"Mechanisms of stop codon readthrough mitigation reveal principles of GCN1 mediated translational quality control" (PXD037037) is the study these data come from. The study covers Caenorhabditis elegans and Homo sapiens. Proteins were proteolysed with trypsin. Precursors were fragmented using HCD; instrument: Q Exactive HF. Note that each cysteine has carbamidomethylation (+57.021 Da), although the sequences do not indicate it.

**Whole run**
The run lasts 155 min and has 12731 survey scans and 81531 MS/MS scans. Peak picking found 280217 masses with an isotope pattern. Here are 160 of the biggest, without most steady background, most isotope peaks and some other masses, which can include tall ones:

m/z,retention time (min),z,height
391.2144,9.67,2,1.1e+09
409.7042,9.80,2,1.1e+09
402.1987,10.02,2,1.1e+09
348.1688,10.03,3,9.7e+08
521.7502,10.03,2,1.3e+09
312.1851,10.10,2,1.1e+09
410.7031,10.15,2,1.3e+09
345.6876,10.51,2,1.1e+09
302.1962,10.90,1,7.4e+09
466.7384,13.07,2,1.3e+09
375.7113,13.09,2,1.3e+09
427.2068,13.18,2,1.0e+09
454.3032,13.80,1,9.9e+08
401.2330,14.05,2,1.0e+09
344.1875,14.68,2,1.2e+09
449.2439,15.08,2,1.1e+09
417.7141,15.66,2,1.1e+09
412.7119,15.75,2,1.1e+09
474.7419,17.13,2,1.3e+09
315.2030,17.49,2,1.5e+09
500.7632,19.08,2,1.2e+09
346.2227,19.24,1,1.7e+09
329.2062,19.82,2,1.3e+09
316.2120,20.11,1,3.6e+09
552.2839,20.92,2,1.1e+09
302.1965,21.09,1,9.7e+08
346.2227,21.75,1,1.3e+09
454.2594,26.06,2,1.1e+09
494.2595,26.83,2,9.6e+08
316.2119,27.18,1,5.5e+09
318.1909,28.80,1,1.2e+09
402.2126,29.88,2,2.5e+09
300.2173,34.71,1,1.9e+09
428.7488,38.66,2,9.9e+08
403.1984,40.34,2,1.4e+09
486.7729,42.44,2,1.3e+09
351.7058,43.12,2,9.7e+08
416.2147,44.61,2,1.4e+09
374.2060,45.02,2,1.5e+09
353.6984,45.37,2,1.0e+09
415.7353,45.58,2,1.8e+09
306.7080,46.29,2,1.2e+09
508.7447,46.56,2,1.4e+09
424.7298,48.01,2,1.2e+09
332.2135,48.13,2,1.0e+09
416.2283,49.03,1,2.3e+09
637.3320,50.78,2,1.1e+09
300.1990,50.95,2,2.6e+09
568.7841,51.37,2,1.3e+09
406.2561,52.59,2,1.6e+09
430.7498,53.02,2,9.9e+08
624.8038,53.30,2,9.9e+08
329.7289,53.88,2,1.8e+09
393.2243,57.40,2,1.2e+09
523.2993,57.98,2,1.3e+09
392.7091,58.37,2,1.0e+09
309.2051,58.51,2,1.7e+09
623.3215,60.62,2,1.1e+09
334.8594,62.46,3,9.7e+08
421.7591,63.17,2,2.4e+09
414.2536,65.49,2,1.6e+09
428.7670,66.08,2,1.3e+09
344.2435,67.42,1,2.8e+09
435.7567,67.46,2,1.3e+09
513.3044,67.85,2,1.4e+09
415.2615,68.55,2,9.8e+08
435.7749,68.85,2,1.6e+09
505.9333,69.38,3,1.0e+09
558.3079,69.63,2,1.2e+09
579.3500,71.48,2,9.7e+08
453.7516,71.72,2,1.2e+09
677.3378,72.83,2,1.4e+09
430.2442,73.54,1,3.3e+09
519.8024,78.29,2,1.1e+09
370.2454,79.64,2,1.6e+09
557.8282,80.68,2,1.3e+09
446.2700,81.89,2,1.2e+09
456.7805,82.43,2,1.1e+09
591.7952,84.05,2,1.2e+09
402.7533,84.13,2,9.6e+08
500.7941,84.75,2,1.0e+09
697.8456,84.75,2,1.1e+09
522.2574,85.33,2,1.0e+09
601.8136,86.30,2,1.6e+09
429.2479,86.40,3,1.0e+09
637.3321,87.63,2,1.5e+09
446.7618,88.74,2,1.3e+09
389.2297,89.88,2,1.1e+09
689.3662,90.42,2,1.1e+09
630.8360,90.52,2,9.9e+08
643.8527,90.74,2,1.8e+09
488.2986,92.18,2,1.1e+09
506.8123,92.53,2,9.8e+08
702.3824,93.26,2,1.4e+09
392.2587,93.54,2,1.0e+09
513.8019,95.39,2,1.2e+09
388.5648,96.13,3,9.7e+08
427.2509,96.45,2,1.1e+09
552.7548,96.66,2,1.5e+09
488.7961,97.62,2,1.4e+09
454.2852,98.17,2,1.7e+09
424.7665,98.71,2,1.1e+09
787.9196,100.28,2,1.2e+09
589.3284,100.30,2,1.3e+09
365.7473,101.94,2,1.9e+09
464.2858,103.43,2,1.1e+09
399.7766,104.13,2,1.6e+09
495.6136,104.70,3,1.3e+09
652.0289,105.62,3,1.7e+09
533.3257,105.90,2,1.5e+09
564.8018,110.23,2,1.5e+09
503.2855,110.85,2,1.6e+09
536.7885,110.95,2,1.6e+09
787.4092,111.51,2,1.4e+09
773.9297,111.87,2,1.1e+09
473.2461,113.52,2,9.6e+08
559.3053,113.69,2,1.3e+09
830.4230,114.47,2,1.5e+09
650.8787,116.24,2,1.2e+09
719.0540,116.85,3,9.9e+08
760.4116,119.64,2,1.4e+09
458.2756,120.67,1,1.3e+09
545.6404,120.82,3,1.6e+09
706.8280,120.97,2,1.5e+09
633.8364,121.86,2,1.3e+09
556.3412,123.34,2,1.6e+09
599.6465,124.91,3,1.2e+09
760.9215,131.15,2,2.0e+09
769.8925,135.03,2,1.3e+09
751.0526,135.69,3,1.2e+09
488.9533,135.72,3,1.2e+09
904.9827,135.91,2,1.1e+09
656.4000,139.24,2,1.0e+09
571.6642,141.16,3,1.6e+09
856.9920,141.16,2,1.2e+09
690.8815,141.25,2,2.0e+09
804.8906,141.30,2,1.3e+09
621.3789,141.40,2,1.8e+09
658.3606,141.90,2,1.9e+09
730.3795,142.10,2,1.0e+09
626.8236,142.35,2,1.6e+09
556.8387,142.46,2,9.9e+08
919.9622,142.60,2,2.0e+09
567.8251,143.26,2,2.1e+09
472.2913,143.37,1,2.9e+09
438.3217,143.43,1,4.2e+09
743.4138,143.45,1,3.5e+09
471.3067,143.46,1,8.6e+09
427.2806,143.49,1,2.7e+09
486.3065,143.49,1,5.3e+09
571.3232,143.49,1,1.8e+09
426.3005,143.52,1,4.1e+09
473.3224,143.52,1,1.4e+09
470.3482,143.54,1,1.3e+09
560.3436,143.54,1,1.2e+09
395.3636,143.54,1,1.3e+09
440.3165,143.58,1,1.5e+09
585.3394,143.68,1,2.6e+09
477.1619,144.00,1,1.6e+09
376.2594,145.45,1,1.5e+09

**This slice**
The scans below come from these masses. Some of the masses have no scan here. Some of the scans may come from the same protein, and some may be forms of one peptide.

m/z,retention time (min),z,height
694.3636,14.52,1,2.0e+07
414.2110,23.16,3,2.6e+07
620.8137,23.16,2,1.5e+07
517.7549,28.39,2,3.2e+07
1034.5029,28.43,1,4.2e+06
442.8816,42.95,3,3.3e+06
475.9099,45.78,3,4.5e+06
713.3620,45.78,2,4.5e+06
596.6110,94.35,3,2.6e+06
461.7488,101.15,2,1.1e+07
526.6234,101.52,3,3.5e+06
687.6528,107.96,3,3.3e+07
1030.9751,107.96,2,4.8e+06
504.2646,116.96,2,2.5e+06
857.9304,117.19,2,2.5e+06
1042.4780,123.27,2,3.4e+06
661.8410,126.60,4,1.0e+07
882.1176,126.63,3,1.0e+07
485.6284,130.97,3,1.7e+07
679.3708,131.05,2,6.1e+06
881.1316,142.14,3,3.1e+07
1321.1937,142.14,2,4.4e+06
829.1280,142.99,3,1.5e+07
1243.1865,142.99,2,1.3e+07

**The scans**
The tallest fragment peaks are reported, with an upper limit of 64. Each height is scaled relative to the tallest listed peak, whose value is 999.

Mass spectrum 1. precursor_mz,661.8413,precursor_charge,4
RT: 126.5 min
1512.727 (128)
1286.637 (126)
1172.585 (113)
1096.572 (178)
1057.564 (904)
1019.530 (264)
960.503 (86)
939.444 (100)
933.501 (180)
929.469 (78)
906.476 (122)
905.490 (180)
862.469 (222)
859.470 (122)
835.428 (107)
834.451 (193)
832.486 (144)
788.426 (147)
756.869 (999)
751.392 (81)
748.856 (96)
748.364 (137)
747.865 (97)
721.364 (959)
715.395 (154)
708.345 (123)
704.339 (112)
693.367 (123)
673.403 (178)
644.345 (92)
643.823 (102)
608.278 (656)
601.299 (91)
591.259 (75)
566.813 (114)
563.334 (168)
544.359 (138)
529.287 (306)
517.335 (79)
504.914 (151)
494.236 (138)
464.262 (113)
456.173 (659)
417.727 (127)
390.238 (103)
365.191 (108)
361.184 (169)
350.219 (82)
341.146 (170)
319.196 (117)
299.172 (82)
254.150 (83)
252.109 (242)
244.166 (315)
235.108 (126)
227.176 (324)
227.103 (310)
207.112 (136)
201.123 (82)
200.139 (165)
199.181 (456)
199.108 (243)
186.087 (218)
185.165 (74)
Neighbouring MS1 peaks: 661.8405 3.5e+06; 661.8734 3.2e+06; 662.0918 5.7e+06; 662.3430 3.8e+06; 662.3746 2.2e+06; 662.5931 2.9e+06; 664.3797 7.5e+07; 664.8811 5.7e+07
Fragment annotation:
| m/z | ion |
|---|---|
| 544.36 | y4 |
| 673.40 | y5 |
| 788.43 | y6 |
| 859.47 | y7 |
| 960.50 | y8 |
| 1057.56 | y9 |
| 529.29 | y9++ |
| 1172.59 | y10 |
| 1286.64 | y11 |
| 643.82 | y11++ |
| 708.35 | y12++ |
| 1512.73 | y13 |
| 756.87 | y13++ |
| 504.91 | y13+++ |
| 252.11 | b2 |
| 365.19 | b3 |
| 494.24 | b4 |
| 608.28 | b5 |
| 721.36 | b6 |
| 361.18 | b6++ |
| 834.45 | b7 |
| 417.73 | b7++ |
| 905.49 | b8 |
| 1019.53 | b9 |
| 566.81 | b10++ |
| 747.87 | y13-H2O++ |
| 748.36 | y13-NH3++ |
| 591.26 | b5-NH3 |
| 704.34 | b6-NH3 |
| 693.37 | a6 |
| 186.09 | int. AN |
| 199.11 | int. PT |
| 227.10 | int. PE |
| 299.17 | int. LAN |
| 341.15 | int. PEN |
| 456.17 | int. PEND |
First choice: HNLENLLANLPENDPTADELRQK - 99%
Probable second peptide in the scan: LLYAFAEATVPK (2+), giving b2 227.18, y2 244.17, b3 390.24, y7 715.40, y8 862.47, y9 933.50, y10 1096.57

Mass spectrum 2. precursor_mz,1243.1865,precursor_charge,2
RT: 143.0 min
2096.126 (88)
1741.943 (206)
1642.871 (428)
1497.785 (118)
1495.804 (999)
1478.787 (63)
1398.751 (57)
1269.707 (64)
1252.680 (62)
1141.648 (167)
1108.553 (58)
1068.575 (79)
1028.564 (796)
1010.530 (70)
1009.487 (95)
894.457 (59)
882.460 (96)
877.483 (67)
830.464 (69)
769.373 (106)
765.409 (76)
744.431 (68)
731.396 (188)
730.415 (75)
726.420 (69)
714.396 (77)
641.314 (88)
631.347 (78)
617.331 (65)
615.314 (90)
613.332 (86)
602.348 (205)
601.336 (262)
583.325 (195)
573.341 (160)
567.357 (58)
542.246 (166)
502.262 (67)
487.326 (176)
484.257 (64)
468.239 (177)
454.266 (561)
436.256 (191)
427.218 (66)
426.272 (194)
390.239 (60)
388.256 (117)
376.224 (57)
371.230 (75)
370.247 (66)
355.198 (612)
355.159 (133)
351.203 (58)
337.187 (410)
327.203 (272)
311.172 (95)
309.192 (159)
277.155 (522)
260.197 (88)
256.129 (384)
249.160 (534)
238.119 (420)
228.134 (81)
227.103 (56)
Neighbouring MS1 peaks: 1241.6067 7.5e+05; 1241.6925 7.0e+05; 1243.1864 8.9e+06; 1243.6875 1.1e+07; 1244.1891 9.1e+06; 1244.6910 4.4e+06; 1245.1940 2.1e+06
Fragment annotation:
| m/z | ion |
|---|---|
| 260.20 | y2 |
| 388.26 | y3 |
| 487.33 | y4 |
| 602.35 | y5 |
| 731.40 | y6 |
| 830.46 | y7 |
| 1028.56 | y9 |
| 1141.65 | y10 |
| 1269.71 | y11 |
| 1398.75 | y12 |
| 1495.80 | y13 |
| 1642.87 | y14 |
| 1741.94 | y15 |
| 2096.13 | y19 |
| 277.16 | b2 |
| 390.24 | b3 |
| 744.43 | b7 |
| 370.25 | y3-H2O |
| 371.23 | y3-NH3 |
| 1252.68 | y11-NH3 |
| 1478.79 | y13-NH3 |
| 726.42 | b7-H2O |
| 249.16 | a2 |
| 227.10 | int. PE |
| 228.13 | int. VQ |
| 238.12 | int. PGT-H2O |
| 256.13 | int. PGT |
| 355.16 | int. PEQ |
| 355.20 | int. PGTV |
| 427.22 | int. PTVE |
| 454.27 | int. PGTVV |
| 542.25 | int. PTVED |
| 601.34 | int. PGTVVF |
| 641.31 | int. PTVEDV |
First choice: YILPGTVVFPEQLPTVEDVQLK - 99%

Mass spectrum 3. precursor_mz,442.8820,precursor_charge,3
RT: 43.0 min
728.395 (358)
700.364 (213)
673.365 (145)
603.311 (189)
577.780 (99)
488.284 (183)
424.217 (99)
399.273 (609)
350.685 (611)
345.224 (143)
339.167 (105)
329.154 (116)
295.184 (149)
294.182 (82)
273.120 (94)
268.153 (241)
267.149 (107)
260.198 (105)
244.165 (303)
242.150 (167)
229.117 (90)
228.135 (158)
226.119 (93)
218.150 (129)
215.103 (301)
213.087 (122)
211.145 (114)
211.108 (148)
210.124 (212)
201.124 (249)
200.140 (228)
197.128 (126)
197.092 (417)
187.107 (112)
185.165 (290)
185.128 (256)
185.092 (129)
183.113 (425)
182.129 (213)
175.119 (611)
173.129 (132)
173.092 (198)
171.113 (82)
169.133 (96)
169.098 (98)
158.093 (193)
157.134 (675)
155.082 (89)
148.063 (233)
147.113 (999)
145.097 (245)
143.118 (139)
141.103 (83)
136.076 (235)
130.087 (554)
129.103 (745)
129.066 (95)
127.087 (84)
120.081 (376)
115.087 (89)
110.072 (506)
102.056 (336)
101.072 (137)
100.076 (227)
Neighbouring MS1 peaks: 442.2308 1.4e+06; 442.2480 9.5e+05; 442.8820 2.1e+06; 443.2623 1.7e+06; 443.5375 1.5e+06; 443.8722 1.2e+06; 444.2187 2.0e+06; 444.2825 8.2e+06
Fragment annotation:
| m/z | ion |
|---|---|
| 175.12 | y1 |
| 728.40 | y6 |
| 577.78 | y10++ |
| 173.09 | b2 |
| 158.09 | y1-NH3 |
| 424.22 | y7-H2O++ |
| 155.08 | b2-H2O |
| 145.10 | a2 |
| 110.07 | imm. H |
First choice: ATSSDHPDDILR - 90%

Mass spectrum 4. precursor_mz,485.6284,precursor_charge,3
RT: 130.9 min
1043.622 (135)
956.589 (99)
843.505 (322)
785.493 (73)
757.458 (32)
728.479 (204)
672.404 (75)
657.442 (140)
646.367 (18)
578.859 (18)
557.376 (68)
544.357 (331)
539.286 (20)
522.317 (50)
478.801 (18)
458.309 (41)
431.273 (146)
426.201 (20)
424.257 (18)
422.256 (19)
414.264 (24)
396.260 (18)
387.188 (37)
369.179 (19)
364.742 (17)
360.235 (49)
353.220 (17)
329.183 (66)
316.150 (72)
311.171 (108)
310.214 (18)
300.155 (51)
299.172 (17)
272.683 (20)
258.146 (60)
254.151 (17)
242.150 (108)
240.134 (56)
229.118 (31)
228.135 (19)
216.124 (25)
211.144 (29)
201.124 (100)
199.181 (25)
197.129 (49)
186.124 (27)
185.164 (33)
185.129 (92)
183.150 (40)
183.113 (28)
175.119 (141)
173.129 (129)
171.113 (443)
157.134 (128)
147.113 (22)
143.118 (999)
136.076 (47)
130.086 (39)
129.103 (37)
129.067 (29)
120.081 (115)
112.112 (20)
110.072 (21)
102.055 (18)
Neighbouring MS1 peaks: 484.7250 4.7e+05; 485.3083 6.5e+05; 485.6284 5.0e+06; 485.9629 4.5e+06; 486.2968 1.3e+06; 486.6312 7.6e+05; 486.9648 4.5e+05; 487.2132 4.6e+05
Fragment annotation:
| m/z | ion |
|---|---|
| 147.11 | y1 |
| 544.36 | y4 |
| 272.68 | y4++ |
| 657.44 | y5 |
| 843.51 | y7 |
| 422.26 | y7++ |
| 956.59 | y8 |
| 478.80 | y8++ |
| 129.10 | y1-H2O |
| 130.09 | y1-NH3 |
| 240.13 | b2-NH3 |
| 120.08 | b2-H2O++ |
| 369.18 | b3-NH3 |
| 646.37 | b11-NH3++ |
| 300.16 | int. LAD |
| 102.06 | imm. E |
First choice: KQELLADIQRLK - 75% or KQELLDAIQRLK - 15%

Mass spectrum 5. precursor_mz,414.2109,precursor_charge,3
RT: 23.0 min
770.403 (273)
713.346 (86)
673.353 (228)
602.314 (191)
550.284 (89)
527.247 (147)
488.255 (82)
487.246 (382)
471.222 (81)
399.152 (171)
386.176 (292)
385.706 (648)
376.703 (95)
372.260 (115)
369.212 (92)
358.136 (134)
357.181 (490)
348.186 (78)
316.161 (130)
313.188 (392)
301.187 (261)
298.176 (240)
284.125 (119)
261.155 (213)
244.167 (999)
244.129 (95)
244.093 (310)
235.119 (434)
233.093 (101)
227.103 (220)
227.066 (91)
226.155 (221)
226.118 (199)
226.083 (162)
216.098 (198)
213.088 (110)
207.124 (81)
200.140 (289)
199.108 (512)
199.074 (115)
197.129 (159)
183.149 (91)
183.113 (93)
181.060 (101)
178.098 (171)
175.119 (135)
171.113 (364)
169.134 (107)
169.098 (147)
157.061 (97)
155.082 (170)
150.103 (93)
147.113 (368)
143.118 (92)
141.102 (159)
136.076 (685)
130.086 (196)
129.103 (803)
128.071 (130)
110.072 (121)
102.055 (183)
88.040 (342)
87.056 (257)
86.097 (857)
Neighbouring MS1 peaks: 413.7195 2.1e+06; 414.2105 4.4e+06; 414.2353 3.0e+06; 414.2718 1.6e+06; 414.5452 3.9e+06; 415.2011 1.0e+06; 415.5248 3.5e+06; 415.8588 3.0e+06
Fragment annotation:
| m/z | ion |
|---|---|
| 147.11 | y1 |
| 244.17 | y2 |
| 372.26 | y3 |
| 602.31 | y5 |
| 673.35 | y6 |
| 770.40 | y7 |
| 385.71 | y7++ |
| 244.09 | b2 |
| 358.14 | b3 |
| 471.22 | b4 |
| 129.10 | y1-H2O |
| 130.09 | y1-NH3 |
| 226.16 | y2-H2O |
| 376.70 | y7-H2O++ |
| 226.08 | b2-H2O |
| 227.07 | b2-NH3 |
| 87.06 | a1 |
| 216.10 | a2 |
| 284.13 | int. PAD |
| 399.15 | int. PADD |
| 527.25 | int. PADDK |
| 86.10 | imm. L/I |
| 88.04 | imm. D |
| 102.06 | imm. E |
First choice: NENLPADDKPK - 99%

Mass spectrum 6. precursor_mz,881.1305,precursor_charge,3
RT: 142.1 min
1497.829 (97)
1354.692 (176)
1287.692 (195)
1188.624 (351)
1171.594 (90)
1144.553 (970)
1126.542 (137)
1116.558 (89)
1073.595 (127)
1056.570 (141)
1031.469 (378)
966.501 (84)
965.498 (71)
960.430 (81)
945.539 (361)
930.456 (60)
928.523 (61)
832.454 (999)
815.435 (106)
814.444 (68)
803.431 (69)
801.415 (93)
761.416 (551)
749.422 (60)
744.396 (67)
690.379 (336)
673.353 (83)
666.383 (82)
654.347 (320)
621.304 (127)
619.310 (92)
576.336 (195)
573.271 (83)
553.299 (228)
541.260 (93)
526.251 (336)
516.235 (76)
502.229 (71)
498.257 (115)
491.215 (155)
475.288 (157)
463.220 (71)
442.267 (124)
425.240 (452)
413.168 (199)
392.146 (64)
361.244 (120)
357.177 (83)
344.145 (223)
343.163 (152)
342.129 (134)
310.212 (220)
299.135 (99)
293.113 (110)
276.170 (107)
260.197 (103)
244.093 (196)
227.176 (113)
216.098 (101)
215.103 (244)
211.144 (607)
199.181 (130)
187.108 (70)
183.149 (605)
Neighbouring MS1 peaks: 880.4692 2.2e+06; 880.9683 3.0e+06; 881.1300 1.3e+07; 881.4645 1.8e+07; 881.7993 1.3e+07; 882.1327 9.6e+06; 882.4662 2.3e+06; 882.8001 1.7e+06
Fragment annotation:
| m/z | ion |
|---|---|
| 260.20 | y2 |
| 361.24 | y3 |
| 475.29 | y4 |
| 576.34 | y5 |
| 690.38 | y6 |
| 761.42 | y7 |
| 832.45 | y8 |
| 945.54 | y9 |
| 1073.60 | y10 |
| 1188.62 | y11 |
| 1287.69 | y12 |
| 1497.83 | y14 |
| 749.42 | y14++ |
| 215.10 | b2 |
| 344.15 | b3 |
| 491.22 | b4 |
| 619.31 | b5 |
| 960.43 | b8 |
| 1031.47 | b9 |
| 516.24 | b9++ |
| 1144.55 | b10 |
| 621.30 | b11++ |
| 1354.69 | b12 |
| 673.35 | y6-NH3 |
| 744.40 | y7-NH3 |
| 814.44 | y8-H2O |
| 815.44 | y8-NH3 |
| 1056.57 | y10-NH3 |
| 1171.59 | y11-NH3 |
| 1126.54 | b10-H2O |
| 187.11 | a2 |
| 463.22 | a4 |
| 1116.56 | a10 |
| 183.15 | int. LP-CO |
| 211.14 | int. LP |
| 216.10 | int. NT |
| 244.09 | int. DQ |
| 276.17 | int. FK |
| 310.21 | int. PIV |
| 342.13 | int. PED |
| 343.16 | int. VDQ |
| 357.18 | int. DQL |
| 392.15 | int. DEF |
| 413.17 | int. PEDA |
| 425.24 | int. PIVD |
| 526.25 | int. PEDAL |
| 553.30 | int. PIVDQ |
| 666.38 | int. PIVDQL |
First choice: VDEFKPEDALPIVDQLAANTNTLK - 99%

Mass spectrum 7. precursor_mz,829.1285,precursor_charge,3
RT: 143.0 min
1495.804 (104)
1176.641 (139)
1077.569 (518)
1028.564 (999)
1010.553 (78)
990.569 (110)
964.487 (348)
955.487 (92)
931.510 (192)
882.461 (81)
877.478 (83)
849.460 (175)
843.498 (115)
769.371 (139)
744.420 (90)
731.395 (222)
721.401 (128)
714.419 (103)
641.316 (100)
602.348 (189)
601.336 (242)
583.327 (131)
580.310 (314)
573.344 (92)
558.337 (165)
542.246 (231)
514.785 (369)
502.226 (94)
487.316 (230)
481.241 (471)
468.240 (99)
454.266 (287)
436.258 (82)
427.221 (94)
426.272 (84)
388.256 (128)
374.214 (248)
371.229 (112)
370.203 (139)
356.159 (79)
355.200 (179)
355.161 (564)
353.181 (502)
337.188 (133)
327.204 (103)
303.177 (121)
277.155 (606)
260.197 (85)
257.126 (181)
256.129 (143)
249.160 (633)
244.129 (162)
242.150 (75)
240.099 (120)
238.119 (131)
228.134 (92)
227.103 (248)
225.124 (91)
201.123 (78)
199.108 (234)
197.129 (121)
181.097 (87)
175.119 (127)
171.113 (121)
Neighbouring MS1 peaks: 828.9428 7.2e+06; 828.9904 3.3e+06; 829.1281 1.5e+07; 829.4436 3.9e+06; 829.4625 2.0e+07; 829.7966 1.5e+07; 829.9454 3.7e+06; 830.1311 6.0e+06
Same neutral mass as scan 2, in a different charge state and at about the same time. The peaks in common include that scan's b2, y2, y3, y5, y6, y9 and y13.
Fragment annotation:
| m/z | ion |
|---|---|
| 260.20 | y2 |
| 388.26 | y3 |
| 602.35 | y5 |
| 731.40 | y6 |
| 931.51 | y8 |
| 1028.56 | y9 |
| 514.79 | y9++ |
| 1495.80 | y13 |
| 277.16 | b2 |
| 843.50 | b8 |
| 990.57 | b9 |
| 371.23 | y3-NH3 |
| 1010.55 | y9-H2O |
| 249.16 | a2 |
| 238.12 | int. PGT-H2O |
| 256.13 | int. PGT |
| 355.16 | int. PEQ |
| 355.20 | int. PGTV |
| 427.22 | int. PTVE |
| 454.27 | int. PGTVV |
| 542.25 | int. PTVED |
| 601.34 | int. PGTVVF |
| 641.32 | int. PTVEDV |
First choice: YILPGTVVFPEQLPTVEDVQLK - 99%

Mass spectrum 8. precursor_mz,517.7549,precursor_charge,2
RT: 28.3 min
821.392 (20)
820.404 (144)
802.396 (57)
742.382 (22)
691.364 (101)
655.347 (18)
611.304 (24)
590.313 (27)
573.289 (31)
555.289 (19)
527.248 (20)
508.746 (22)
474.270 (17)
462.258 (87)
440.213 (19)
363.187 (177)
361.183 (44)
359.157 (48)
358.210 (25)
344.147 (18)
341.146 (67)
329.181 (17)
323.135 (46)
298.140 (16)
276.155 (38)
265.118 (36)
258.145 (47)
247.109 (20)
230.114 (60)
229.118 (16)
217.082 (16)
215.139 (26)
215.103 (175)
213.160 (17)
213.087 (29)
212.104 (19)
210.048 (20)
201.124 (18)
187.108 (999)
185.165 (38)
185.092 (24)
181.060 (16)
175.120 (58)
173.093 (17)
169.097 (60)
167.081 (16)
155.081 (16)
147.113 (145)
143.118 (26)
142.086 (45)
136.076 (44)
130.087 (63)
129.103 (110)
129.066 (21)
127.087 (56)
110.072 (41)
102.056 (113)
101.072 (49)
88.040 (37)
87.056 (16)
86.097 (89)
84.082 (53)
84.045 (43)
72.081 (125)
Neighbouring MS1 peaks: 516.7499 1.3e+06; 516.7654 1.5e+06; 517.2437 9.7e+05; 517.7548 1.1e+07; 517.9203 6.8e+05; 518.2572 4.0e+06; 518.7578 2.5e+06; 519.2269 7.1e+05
Fragment annotation:
| m/z | ion |
|---|---|
| 147.11 | y1 |
| 276.16 | y2 |
| 363.19 | y3 |
| 462.26 | y4 |
| 590.31 | y5 |
| 691.36 | y6 |
| 820.40 | y7 |
| 215.10 | b2 |
| 344.15 | b3 |
| 129.10 | y1-H2O |
| 130.09 | y1-NH3 |
| 258.15 | y2-H2O |
| 573.29 | y5-NH3 |
| 802.40 | y7-H2O |
| 88.04 | a1 |
| 187.11 | a2 |
| 508.75 | p-H2O++ |
| 201.12 | int. VE-CO |
| 212.10 | int. TQ-H2O |
| 217.08 | int. SE |
| 229.12 | int. VE |
| 230.11 | int. TQ |
| 329.18 | int. TQV |
| 341.15 | int. ETQ-H2O |
| 359.16 | int. ETQ |
| 72.08 | imm. V |
| 84.05 | imm. E-H2O |
| 84.08 | imm. K-NH3 |
| 101.07 | imm. Q |
| 102.06 | imm. E |
First choice: DVETQVSEK - 99%

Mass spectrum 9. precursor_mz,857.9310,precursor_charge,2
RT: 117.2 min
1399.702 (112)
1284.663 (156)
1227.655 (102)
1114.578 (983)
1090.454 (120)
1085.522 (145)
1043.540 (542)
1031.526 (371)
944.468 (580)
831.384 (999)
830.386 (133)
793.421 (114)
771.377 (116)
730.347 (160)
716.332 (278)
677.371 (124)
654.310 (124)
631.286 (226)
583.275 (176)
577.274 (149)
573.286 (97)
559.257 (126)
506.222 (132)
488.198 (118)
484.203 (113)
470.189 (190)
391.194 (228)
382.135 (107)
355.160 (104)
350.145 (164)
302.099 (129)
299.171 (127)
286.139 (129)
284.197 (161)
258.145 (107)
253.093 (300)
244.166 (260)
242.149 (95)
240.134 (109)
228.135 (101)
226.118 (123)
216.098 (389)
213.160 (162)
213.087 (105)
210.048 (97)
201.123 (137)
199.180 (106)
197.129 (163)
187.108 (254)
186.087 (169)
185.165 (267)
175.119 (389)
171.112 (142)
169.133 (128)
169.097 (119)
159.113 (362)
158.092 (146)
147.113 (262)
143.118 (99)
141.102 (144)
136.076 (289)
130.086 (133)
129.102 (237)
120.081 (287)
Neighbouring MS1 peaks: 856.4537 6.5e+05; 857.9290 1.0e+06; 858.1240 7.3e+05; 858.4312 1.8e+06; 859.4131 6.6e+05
Fragment annotation:
| m/z | ion |
|---|---|
| 175.12 | y1 |
| 391.19 | y3 |
| 506.22 | y4 |
| 831.38 | y7 |
| 944.47 | y8 |
| 1043.54 | y9 |
| 1114.58 | y10 |
| 1227.66 | y11 |
| 1284.66 | y12 |
| 1399.70 | y13 |
| 187.11 | b2 |
| 488.20 | b5 |
| 771.38 | b8 |
| 158.09 | y1-NH3 |
| 716.33 | y6-H2O |
| 169.10 | b2-H2O |
| 470.19 | b5-H2O |
| 583.28 | b6-H2O |
| 654.31 | b7-H2O |
| 159.11 | a2 |
| 143.12 | int. GI-CO |
| 169.13 | int. PV-CO |
| 171.11 | int. GI |
| 185.17 | int. VL-CO |
| 197.13 | int. PV |
| 213.16 | int. VL |
| 242.15 | int. GIA |
| 284.20 | int. IAV |
| 286.14 | int. DGI |
| 302.10 | int. EDG |
First choice: SVEDGIAVLPVEDSER - 99%

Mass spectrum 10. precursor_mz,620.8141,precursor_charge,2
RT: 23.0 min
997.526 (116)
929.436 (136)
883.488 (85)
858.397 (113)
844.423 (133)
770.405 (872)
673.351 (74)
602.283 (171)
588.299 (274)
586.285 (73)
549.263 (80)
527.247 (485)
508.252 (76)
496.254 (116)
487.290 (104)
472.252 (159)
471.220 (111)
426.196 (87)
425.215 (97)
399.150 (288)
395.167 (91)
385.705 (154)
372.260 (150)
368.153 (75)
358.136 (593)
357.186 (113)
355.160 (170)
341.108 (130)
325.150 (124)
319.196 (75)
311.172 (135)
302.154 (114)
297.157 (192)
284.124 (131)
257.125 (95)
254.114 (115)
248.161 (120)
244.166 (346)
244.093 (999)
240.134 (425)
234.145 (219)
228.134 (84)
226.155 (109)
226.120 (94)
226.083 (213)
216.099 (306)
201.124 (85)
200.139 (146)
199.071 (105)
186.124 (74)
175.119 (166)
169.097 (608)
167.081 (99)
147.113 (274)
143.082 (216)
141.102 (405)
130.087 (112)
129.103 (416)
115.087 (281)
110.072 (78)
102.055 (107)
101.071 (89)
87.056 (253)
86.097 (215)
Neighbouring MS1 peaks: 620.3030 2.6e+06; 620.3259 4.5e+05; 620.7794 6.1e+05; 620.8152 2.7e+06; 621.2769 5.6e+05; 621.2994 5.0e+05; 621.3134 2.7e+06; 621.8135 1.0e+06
The same neutral mass as scan 5, in a different charge state and at about the same time. Shared peaks include scan 5's b3, b4, y1, y2, y3, y6, y7 and y7++.
Fragment annotation:
| m/z | ion |
|---|---|
| 147.11 | y1 |
| 244.17 | y2 |
| 372.26 | y3 |
| 487.29 | y4 |
| 673.35 | y6 |
| 770.41 | y7 |
| 385.71 | y7++ |
| 883.49 | y8 |
| 997.53 | y9 |
| 244.09 | b2 |
| 358.14 | b3 |
| 471.22 | b4 |
| 129.10 | y1-H2O |
| 130.09 | y1-NH3 |
| 226.16 | y2-H2O |
| 226.08 | b2-H2O |
| 341.11 | b3-NH3 |
| 87.06 | a1 |
| 216.10 | a2 |
| 141.10 | int. PA-CO |
| 169.10 | int. PA |
| 200.14 | int. NL-CO |
| 228.13 | int. NL |
| 284.12 | int. PAD |
| 399.15 | int. PADD |
| 527.25 | int. PADDK |
| 86.10 | imm. L/I |
| 102.06 | imm. E |
First choice: NENLPADDKPK - 99%

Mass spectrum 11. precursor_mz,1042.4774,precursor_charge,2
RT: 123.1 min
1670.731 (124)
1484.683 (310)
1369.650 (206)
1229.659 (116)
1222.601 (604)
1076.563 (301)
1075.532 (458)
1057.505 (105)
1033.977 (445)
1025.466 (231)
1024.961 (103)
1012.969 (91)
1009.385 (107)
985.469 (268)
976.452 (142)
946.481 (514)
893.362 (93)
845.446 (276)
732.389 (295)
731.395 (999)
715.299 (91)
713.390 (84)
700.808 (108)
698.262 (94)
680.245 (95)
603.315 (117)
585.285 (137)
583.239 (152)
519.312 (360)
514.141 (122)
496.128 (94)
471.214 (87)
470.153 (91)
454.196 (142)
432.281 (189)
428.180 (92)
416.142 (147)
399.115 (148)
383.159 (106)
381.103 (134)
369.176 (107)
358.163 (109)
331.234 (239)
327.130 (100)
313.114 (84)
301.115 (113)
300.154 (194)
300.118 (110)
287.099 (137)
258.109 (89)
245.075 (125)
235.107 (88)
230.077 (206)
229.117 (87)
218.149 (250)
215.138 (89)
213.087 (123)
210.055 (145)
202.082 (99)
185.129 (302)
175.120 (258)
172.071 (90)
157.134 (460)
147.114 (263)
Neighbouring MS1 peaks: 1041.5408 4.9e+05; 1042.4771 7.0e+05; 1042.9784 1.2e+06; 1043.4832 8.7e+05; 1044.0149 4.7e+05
Fragment annotation:
| m/z | ion |
|---|---|
| 147.11 | y1 |
| 218.15 | y2 |
| 331.23 | y3 |
| 432.28 | y4 |
| 519.31 | y5 |
| 731.40 | y7 |
| 845.45 | y8 |
| 946.48 | y9 |
| 1075.53 | y10 |
| 1222.60 | y11 |
| 1369.65 | y12 |
| 1484.68 | y13 |
| 1670.73 | y15 |
| 185.13 | b2 |
| 300.15 | b3 |
| 471.21 | b5 |
| 715.30 | b7 |
| 713.39 | y7-H2O |
| 1057.51 | y10-H2O |
| 454.20 | b5-NH3 |
| 583.24 | b6-NH3 |
| 698.26 | b7-NH3 |
| 157.13 | a2 |
| 1033.98 | p-NH3++ |
| 172.07 | int. NG |
| 202.08 | int. DN-CO |
| 213.09 | int. PD |
| 215.14 | int. TL |
| 229.12 | int. LD |
| 230.08 | int. DN |
| 245.08 | int. ED |
| 287.10 | int. DNG |
| 300.12 | int. PDS |
| 301.12 | int. NGE |
| 327.13 | int. NPD |
| 416.14 | int. DNGE |
| 428.18 | int. TNPD |
| 585.29 | int. PDSTLA |
First choice: ALDNGEDFFETNPDSTLAK - 99%

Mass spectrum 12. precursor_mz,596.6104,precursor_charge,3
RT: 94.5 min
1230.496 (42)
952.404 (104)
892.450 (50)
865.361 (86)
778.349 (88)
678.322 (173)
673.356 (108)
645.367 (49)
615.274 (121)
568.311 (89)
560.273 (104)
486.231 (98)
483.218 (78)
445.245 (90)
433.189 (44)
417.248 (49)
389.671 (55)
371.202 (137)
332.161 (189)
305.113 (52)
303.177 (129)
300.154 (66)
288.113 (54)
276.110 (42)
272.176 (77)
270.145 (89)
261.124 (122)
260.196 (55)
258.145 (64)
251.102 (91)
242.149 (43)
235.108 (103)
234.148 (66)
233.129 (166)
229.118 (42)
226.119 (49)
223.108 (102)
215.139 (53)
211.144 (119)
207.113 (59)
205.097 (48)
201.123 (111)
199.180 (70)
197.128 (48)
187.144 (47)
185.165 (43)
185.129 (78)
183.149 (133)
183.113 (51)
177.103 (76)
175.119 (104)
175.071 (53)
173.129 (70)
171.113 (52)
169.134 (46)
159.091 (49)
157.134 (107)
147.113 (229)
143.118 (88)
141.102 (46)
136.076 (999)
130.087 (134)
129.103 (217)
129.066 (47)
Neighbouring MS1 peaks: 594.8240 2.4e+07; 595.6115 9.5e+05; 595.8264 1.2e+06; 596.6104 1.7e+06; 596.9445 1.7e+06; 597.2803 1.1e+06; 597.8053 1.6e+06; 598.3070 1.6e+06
Fragment annotation:
| m/z | ion |
|---|---|
| 147.11 | y1 |
| 234.15 | y2 |
| 371.20 | y3 |
| 486.23 | y4 |
| 615.27 | y5 |
| 778.35 | y6 |
| 389.67 | y6++ |
| 865.36 | y7 |
| 433.19 | y7++ |
| 952.40 | y8 |
| 1230.50 | y10 |
| 211.14 | b2 |
| 445.25 | b4 |
| 673.36 | b6 |
| 129.10 | y1-H2O |
| 130.09 | y1-NH3 |
| 177.10 | y3-H2O++ |
| 235.11 | y4-NH3++ |
| 183.15 | a2 |
| 417.25 | a4 |
| 157.13 | int. AI-CO |
| 175.07 | int. SS |
| 185.13 | int. AI |
| 201.12 | int. ID-CO |
| 223.11 | int. YS-CO |
| 229.12 | int. ID |
| 233.13 | int. PY-CO |
| 251.10 | int. YS |
| 261.12 | int. PY |
| 300.15 | int. AID |
| 332.16 | int. PYA |
| 560.27 | int. PYAID |
| 136.08 | imm. Y |
First choice: LPYAIDYSSYEDHSK - 99%

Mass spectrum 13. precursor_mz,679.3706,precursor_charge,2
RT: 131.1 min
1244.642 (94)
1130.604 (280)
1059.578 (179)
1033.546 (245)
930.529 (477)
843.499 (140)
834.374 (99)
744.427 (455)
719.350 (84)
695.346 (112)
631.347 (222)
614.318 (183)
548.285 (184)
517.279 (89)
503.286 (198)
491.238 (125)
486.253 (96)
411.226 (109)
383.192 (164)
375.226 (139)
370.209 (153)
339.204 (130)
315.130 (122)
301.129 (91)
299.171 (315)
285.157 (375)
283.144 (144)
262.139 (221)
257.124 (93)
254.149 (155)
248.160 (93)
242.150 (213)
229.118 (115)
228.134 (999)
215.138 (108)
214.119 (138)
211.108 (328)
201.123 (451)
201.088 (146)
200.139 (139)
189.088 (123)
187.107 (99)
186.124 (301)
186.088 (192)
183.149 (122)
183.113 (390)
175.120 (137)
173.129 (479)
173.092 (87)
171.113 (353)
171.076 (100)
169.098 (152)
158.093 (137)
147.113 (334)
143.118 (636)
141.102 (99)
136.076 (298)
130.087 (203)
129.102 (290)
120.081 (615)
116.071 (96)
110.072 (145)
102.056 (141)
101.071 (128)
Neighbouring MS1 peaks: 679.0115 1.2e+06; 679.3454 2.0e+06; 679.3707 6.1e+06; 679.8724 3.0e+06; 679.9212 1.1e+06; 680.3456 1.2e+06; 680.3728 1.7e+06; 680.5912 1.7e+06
Fragment annotation:
| m/z | ion |
|---|---|
| 147.11 | y1 |
| 262.14 | y2 |
| 375.23 | y3 |
| 503.29 | y4 |
| 631.35 | y5 |
| 744.43 | y6 |
| 843.50 | y7 |
| 930.53 | y8 |
| 1059.58 | y9 |
| 1130.60 | y10 |
| 1244.64 | y11 |
| 228.13 | b2 |
| 299.17 | b3 |
| 614.32 | b6 |
| 129.10 | y1-H2O |
| 130.09 | y1-NH3 |
| 486.25 | y4-NH3 |
| 211.11 | b2-NH3 |
| 200.14 | a2 |
| 315.13 | int. NAE |
| 370.21 | int. LQQ |
| 101.07 | imm. Q |
| 102.06 | imm. E |
First choice: LNAESVLQQLDK - 99%

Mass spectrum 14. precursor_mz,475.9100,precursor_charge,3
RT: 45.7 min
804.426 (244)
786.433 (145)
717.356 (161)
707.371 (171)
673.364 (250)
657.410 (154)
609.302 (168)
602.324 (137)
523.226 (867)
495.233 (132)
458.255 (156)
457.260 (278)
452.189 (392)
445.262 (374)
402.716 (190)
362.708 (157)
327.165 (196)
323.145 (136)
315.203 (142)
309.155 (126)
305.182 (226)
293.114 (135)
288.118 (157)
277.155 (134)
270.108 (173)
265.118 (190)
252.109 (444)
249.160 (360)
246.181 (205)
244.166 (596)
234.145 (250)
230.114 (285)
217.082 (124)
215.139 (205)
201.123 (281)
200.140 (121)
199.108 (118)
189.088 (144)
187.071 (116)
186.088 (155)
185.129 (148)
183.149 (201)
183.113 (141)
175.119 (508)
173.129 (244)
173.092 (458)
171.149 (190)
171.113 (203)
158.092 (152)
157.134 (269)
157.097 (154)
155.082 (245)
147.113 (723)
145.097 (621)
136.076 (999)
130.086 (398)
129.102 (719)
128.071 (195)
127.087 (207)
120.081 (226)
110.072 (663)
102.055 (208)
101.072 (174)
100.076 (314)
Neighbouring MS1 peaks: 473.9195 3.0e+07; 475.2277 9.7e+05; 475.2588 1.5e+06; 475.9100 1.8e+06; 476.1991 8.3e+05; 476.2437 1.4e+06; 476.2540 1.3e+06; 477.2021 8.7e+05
Fragment annotation:
| m/z | ion |
|---|---|
| 147.11 | y1 |
| 244.17 | y2 |
| 315.20 | y3 |
| 707.37 | y6 |
| 804.43 | y7 |
| 402.72 | y7++ |
| 252.11 | b2 |
| 323.15 | b3 |
| 452.19 | b4 |
| 523.23 | b5 |
| 129.10 | y1-H2O |
| 130.09 | y1-NH3 |
| 495.23 | a5 |
| 309.16 | int. PTQ-H2O |
| 327.17 | int. PTQ |
| 101.07 | imm. Q |
| 102.06 | imm. E |
| 110.07 | imm. H |
| 136.08 | imm. Y |
First choice: HNAEAVPTQYAPK - 99%

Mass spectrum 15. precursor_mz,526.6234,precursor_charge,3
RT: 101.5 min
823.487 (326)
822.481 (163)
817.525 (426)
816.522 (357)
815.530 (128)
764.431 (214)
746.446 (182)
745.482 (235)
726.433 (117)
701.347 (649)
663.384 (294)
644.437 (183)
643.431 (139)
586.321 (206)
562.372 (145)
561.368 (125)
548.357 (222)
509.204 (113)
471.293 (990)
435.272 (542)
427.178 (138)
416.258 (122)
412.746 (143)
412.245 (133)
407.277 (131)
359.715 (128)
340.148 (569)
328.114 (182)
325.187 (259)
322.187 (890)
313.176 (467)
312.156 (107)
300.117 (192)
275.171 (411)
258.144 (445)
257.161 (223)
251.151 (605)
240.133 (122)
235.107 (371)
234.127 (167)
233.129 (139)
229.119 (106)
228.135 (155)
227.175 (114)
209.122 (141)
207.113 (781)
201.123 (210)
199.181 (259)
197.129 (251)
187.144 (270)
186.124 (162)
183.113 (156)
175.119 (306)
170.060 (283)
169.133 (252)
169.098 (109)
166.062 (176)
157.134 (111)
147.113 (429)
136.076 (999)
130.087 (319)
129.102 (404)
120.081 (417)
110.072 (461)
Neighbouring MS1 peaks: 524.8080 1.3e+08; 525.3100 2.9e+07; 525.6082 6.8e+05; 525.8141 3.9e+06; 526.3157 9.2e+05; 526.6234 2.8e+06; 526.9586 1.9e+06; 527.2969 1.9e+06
Fragment annotation:
| m/z | ion |
|---|---|
| 147.11 | y1 |
| 275.17 | y2 |
| 471.29 | y4 |
| 586.32 | y5 |
| 701.35 | y6 |
| 251.15 | b2 |
| 322.19 | b3 |
| 435.27 | b4 |
| 548.36 | b5 |
| 663.38 | b6 |
| 764.43 | b7 |
| 129.10 | y1-H2O |
| 130.09 | y1-NH3 |
| 257.16 | y2-H2O |
| 258.14 | y2-NH3 |
| 407.28 | a4 |
| 312.16 | int. DPV |
| 325.19 | int. PVQ |
| 328.11 | int. DDP |
| 110.07 | imm. H |
First choice: IHAILDTIDDPVQK - 99%

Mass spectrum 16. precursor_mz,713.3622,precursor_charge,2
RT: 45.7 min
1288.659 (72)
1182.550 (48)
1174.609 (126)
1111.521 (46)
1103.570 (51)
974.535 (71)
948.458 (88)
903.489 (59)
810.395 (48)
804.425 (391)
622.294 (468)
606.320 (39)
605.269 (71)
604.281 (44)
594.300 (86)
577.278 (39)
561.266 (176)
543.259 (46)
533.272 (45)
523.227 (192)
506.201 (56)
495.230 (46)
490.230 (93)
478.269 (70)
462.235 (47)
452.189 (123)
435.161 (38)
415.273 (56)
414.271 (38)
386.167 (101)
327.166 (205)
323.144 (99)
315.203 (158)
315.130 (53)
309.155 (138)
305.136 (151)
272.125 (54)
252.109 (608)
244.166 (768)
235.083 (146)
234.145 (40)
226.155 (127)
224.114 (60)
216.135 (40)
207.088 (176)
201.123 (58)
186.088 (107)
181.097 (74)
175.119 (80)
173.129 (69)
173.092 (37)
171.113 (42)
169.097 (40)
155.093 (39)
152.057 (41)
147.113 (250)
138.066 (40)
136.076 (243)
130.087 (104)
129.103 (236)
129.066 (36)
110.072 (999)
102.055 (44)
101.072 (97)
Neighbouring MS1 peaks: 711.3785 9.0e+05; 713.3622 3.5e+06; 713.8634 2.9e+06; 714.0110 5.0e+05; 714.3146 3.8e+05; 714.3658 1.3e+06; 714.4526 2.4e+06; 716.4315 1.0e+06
The same neutral mass as scan 14, in a different charge state and at about the same time. The peaks in common include that scan's b2, b3, b4, b5, y1, y2, y3 and y7.
Fragment annotation:
| m/z | ion |
|---|---|
| 147.11 | y1 |
| 244.17 | y2 |
| 315.20 | y3 |
| 478.27 | y4 |
| 606.32 | y5 |
| 804.43 | y7 |
| 903.49 | y8 |
| 974.54 | y9 |
| 1103.57 | y10 |
| 1174.61 | y11 |
| 1288.66 | y12 |
| 252.11 | b2 |
| 323.14 | b3 |
| 452.19 | b4 |
| 523.23 | b5 |
| 622.29 | b6 |
| 948.46 | b9 |
| 1111.52 | b10 |
| 1182.55 | b11 |
| 129.10 | y1-H2O |
| 130.09 | y1-NH3 |
| 226.16 | y2-H2O |
| 235.08 | b2-NH3 |
| 305.14 | b3-H2O |
| 435.16 | b4-NH3 |
| 506.20 | b5-NH3 |
| 604.28 | b6-H2O |
| 605.27 | b6-NH3 |
| 224.11 | a2 |
| 495.23 | a5 |
| 594.30 | a6 |
| 169.10 | int. AP |
| 171.11 | int. AV |
| 186.09 | int. NA |
| 272.13 | int. AEA |
| 309.16 | int. PTQ-H2O |
| 315.13 | int. NAE |
| 327.17 | int. PTQ |
| 386.17 | int. NAEA |
| 490.23 | int. PTQY |
| 561.27 | int. PTQYA |
| 101.07 | imm. Q |
| 102.06 | imm. E |
| 110.07 | imm. H |
| 136.08 | imm. Y |
First choice: HNAEAVPTQYAPK - 99%

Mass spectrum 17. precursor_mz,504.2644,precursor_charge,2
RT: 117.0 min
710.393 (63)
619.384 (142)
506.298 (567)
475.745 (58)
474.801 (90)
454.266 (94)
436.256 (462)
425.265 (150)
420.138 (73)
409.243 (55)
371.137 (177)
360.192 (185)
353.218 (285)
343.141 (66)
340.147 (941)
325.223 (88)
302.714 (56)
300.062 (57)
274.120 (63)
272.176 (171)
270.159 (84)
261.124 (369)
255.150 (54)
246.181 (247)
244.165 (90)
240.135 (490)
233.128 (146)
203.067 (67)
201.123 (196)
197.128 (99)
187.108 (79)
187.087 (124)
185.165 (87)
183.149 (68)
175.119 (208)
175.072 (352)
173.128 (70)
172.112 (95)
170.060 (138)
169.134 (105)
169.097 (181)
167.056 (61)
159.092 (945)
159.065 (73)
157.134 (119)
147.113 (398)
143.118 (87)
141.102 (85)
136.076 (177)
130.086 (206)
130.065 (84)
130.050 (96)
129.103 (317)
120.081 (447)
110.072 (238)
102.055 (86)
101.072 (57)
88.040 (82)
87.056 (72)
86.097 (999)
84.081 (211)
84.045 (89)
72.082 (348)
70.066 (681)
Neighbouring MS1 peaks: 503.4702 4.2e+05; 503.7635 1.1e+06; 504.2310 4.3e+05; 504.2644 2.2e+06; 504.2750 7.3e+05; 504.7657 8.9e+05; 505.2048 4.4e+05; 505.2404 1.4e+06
Fragment annotation:
| m/z | ion |
|---|---|
| 147.11 | y1 |
| 246.18 | y2 |
| 409.24 | y3 |
| 506.30 | y4 |
| 619.38 | y5 |
| 203.07 | b2 |
| 129.10 | y1-H2O |
| 130.09 | y1-NH3 |
| 371.14 | b3-H2O |
| 88.04 | a1 |
| 175.07 | a2 |
| 233.13 | int. PY-CO |
| 261.12 | int. PY |
| 274.12 | int. SW |
| 360.19 | int. PYV |
| 70.07 | imm. P |
| 72.08 | imm. V |
| 84.08 | imm. K-NH3 |
| 86.10 | imm. L/I |
| 136.08 | imm. Y |
| 159.09 | imm. W |
First choice: DSWIPYVK - 95%

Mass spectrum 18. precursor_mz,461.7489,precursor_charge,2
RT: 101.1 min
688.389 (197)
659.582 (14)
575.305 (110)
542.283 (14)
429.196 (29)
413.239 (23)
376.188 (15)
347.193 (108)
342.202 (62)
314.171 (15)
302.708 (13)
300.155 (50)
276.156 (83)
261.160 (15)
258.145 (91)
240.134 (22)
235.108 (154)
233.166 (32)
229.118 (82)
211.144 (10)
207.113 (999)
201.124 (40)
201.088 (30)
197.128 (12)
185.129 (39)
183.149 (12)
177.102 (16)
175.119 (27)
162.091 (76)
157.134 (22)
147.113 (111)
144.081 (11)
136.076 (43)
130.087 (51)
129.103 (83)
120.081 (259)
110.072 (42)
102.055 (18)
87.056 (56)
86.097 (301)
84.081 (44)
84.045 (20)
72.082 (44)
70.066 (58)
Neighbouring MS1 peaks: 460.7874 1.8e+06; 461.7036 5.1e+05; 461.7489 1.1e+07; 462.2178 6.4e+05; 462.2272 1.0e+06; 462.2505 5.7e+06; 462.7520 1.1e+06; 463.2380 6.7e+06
Fragment annotation:
| m/z | ion |
|---|---|
| 147.11 | y1 |
| 276.16 | y2 |
| 347.19 | y3 |
| 575.31 | y5 |
| 688.39 | y6 |
| 235.11 | b2 |
| 129.10 | y1-H2O |
| 130.09 | y1-NH3 |
| 258.15 | y2-H2O |
| 207.11 | a2 |
| 157.13 | int. LA-CO |
| 185.13 | int. LA |
| 201.09 | int. AE |
| 201.12 | int. LD-CO |
| 229.12 | int. LD |
| 233.17 | int. FL-CO |
| 261.16 | int. FL |
| 300.16 | int. DLA |
| 314.17 | int. LAE |
| 342.20 | int. LDL |
| 376.19 | int. FLD |
| 413.24 | int. LDLA |
| 429.20 | int. DLAE |
| 84.05 | imm. E-H2O |
| 84.08 | imm. K-NH3 |
| 86.10 | imm. L/I |
| 102.06 | imm. E |
| 120.08 | imm. F |
First choice: SFLDLAEK - 75% or anything else - 25%

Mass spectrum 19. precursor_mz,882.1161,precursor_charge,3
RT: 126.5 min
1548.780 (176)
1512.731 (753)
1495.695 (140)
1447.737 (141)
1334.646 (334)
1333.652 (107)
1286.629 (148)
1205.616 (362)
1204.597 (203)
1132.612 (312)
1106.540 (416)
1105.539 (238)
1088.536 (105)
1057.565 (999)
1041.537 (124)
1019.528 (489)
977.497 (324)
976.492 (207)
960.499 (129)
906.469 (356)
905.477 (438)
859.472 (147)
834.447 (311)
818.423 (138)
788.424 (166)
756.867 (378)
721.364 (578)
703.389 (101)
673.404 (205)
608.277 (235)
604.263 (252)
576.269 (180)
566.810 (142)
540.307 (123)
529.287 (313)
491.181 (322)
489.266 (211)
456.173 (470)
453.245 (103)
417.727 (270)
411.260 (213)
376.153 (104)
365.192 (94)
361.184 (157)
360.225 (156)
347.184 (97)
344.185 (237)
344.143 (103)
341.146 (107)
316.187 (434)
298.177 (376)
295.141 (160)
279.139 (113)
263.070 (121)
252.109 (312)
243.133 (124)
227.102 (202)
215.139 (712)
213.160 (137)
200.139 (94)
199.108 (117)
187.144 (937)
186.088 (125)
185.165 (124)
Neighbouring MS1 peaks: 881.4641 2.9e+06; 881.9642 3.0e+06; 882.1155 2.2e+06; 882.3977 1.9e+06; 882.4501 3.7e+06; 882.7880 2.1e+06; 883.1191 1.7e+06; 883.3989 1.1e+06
Same neutral mass as scan 1, in a different charge state and at about the same time. The peaks in common include that scan's y5, y6, y7, y9, y9++, y11, y13 and y13++.
Fragment annotation:
| m/z | ion |
|---|---|
| 673.40 | y5 |
| 788.42 | y6 |
| 859.47 | y7 |
| 1057.57 | y9 |
| 529.29 | y9++ |
| 1286.63 | y11 |
| 1512.73 | y13 |
| 756.87 | y13++ |
| 252.11 | b2 |
| 365.19 | b3 |
| 608.28 | b5 |
| 721.36 | b6 |
| 361.18 | b6++ |
| 834.45 | b7 |
| 417.73 | b7++ |
| 905.48 | b8 |
| 453.25 | b8++ |
| 1019.53 | b9 |
| 1132.61 | b10 |
| 566.81 | b10++ |
| 1495.70 | y13-NH3 |
| 347.18 | b3-H2O |
| 186.09 | int. AN |
| 199.11 | int. PT |
| 227.10 | int. PE |
| 243.13 | int. LE |
| 341.15 | int. PEN |
| 456.17 | int. PEND |
First choice: HNLENLLANLPENDPTADELRQK - 99%
Probable second peptide in the scan: TITLEVEASDTIENVK (2+), giving b2 215.14, b3 316.19, y3 360.23, y4 489.27, y7 818.42, y9 976.49, y10 1105.54, y12 1333.65

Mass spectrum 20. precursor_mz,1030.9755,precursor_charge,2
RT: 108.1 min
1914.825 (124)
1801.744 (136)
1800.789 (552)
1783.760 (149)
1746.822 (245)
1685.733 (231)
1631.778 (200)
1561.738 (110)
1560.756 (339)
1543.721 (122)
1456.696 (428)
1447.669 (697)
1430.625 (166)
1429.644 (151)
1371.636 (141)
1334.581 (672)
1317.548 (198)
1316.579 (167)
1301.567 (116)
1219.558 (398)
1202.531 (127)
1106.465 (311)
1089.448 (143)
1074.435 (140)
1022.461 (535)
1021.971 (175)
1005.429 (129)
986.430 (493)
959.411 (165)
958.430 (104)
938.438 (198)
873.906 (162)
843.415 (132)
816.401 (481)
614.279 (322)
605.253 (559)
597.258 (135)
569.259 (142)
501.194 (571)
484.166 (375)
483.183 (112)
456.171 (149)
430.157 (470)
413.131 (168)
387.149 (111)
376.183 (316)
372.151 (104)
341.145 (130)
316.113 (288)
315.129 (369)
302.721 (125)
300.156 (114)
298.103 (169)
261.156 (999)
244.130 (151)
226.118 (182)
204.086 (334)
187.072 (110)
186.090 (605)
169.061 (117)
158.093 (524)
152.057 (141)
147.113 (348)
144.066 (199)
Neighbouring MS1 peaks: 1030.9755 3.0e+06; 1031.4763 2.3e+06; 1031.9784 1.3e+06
Fragment annotation:
| m/z | ion |
|---|---|
| 147.11 | y1 |
| 261.16 | y2 |
| 376.18 | y3 |
| 605.25 | y6 |
| 1005.43 | y9 |
| 1106.47 | y10 |
| 1219.56 | y11 |
| 1334.58 | y12 |
| 1447.67 | y13 |
| 1560.76 | y14 |
| 1631.78 | y15 |
| 816.40 | y15++ |
| 1746.82 | y16 |
| 873.91 | y16++ |
| 938.44 | y17++ |
| 186.09 | b2 |
| 315.13 | b3 |
| 430.16 | b4 |
| 501.19 | b5 |
| 614.28 | b6 |
| 1456.70 | b13 |
| 1685.73 | b16 |
| 1800.79 | b17 |
| 1914.83 | b18 |
| 244.13 | y2-NH3 |
| 1089.45 | y10-NH3 |
| 1202.53 | y11-NH3 |
| 1316.58 | y12-H2O |
| 1317.55 | y12-NH3 |
| 1429.64 | y13-H2O |
| 1430.63 | y13-NH3 |
| 1543.72 | y14-NH3 |
| 169.06 | b2-NH3 |
| 298.10 | b3-NH3 |
| 413.13 | b4-NH3 |
| 483.18 | b5-H2O |
| 484.17 | b5-NH3 |
| 597.26 | b6-NH3 |
| 1783.76 | b17-NH3 |
| 158.09 | a2 |
| 1021.97 | p-H2O++ |
| 1022.46 | p-NH3++ |
| 187.07 | int. DA |
| 300.16 | int. DAL |
| 316.11 | int. AED |
| 387.15 | int. AEDA |
First choice: NAEDALLDITREDGGDDNK - 99%

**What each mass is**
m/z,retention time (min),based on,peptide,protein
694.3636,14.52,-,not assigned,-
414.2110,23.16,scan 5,NENLPADDKPK,anc-1
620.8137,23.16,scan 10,NENLPADDKPK,anc-1
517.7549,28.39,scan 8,DVETQVSEK,anc-1
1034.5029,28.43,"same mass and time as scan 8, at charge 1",DVETQVSEK,anc-1
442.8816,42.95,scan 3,ATSSDHPDDILR,anc-1
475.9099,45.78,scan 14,HNAEAVPTQYAPK,anc-1
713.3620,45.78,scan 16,HNAEAVPTQYAPK,anc-1
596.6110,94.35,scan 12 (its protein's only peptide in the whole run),LPYAIDYSSYEDHSK,crn-6 (rests on one peptide)
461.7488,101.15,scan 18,SFLDLAEK (uncertain),"nubp-1, if the peptide is right"
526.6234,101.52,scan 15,IHAILDTIDDPVQK,anc-1
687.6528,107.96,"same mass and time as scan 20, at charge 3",NAEDALLDITREDGGDDNK,anc-1
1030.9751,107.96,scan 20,NAEDALLDITREDGGDDNK,anc-1
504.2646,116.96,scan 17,DSWIPYVK,mel-46
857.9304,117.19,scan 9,SVEDGIAVLPVEDSER,anc-1
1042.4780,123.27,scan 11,ALDNGEDFFETNPDSTLAK,nubp-1
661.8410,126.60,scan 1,HNLENLLANLPENDPTADELRQK,anc-1
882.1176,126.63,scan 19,HNLENLLANLPENDPTADELRQK,anc-1
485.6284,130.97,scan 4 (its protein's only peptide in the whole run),KQELLADIQRLK (uncertain),"CYTH1, if the peptide is right (rests on one peptide)"
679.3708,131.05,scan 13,LNAESVLQQLDK,anc-1
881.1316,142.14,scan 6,VDEFKPEDALPIVDQLAANTNTLK,anc-1
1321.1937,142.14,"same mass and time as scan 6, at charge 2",VDEFKPEDALPIVDQLAANTNTLK,anc-1
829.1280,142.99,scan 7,YILPGTVVFPEQLPTVEDVQLK,MICOS complex subunit MIC13 (Q9TZE0)
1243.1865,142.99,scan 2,YILPGTVVFPEQLPTVEDVQLK,MICOS complex subunit MIC13 (Q9TZE0)

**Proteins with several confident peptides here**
- Scans 1, 3, 5, 6, 8, 9, 10, 13, 14, 15, 16, 19 and 20: 10 peptides of Nuclear anchorage protein 1 (anc-1, Q9N4M4). These scans cover residues 1124-1135, 1936-1949, 2261-2276, 2871-2882, 3058-3068, 3082-3090, 3291-3314, 3404-3426, 3461-3479 and 3575-3587 of its 8545 residues.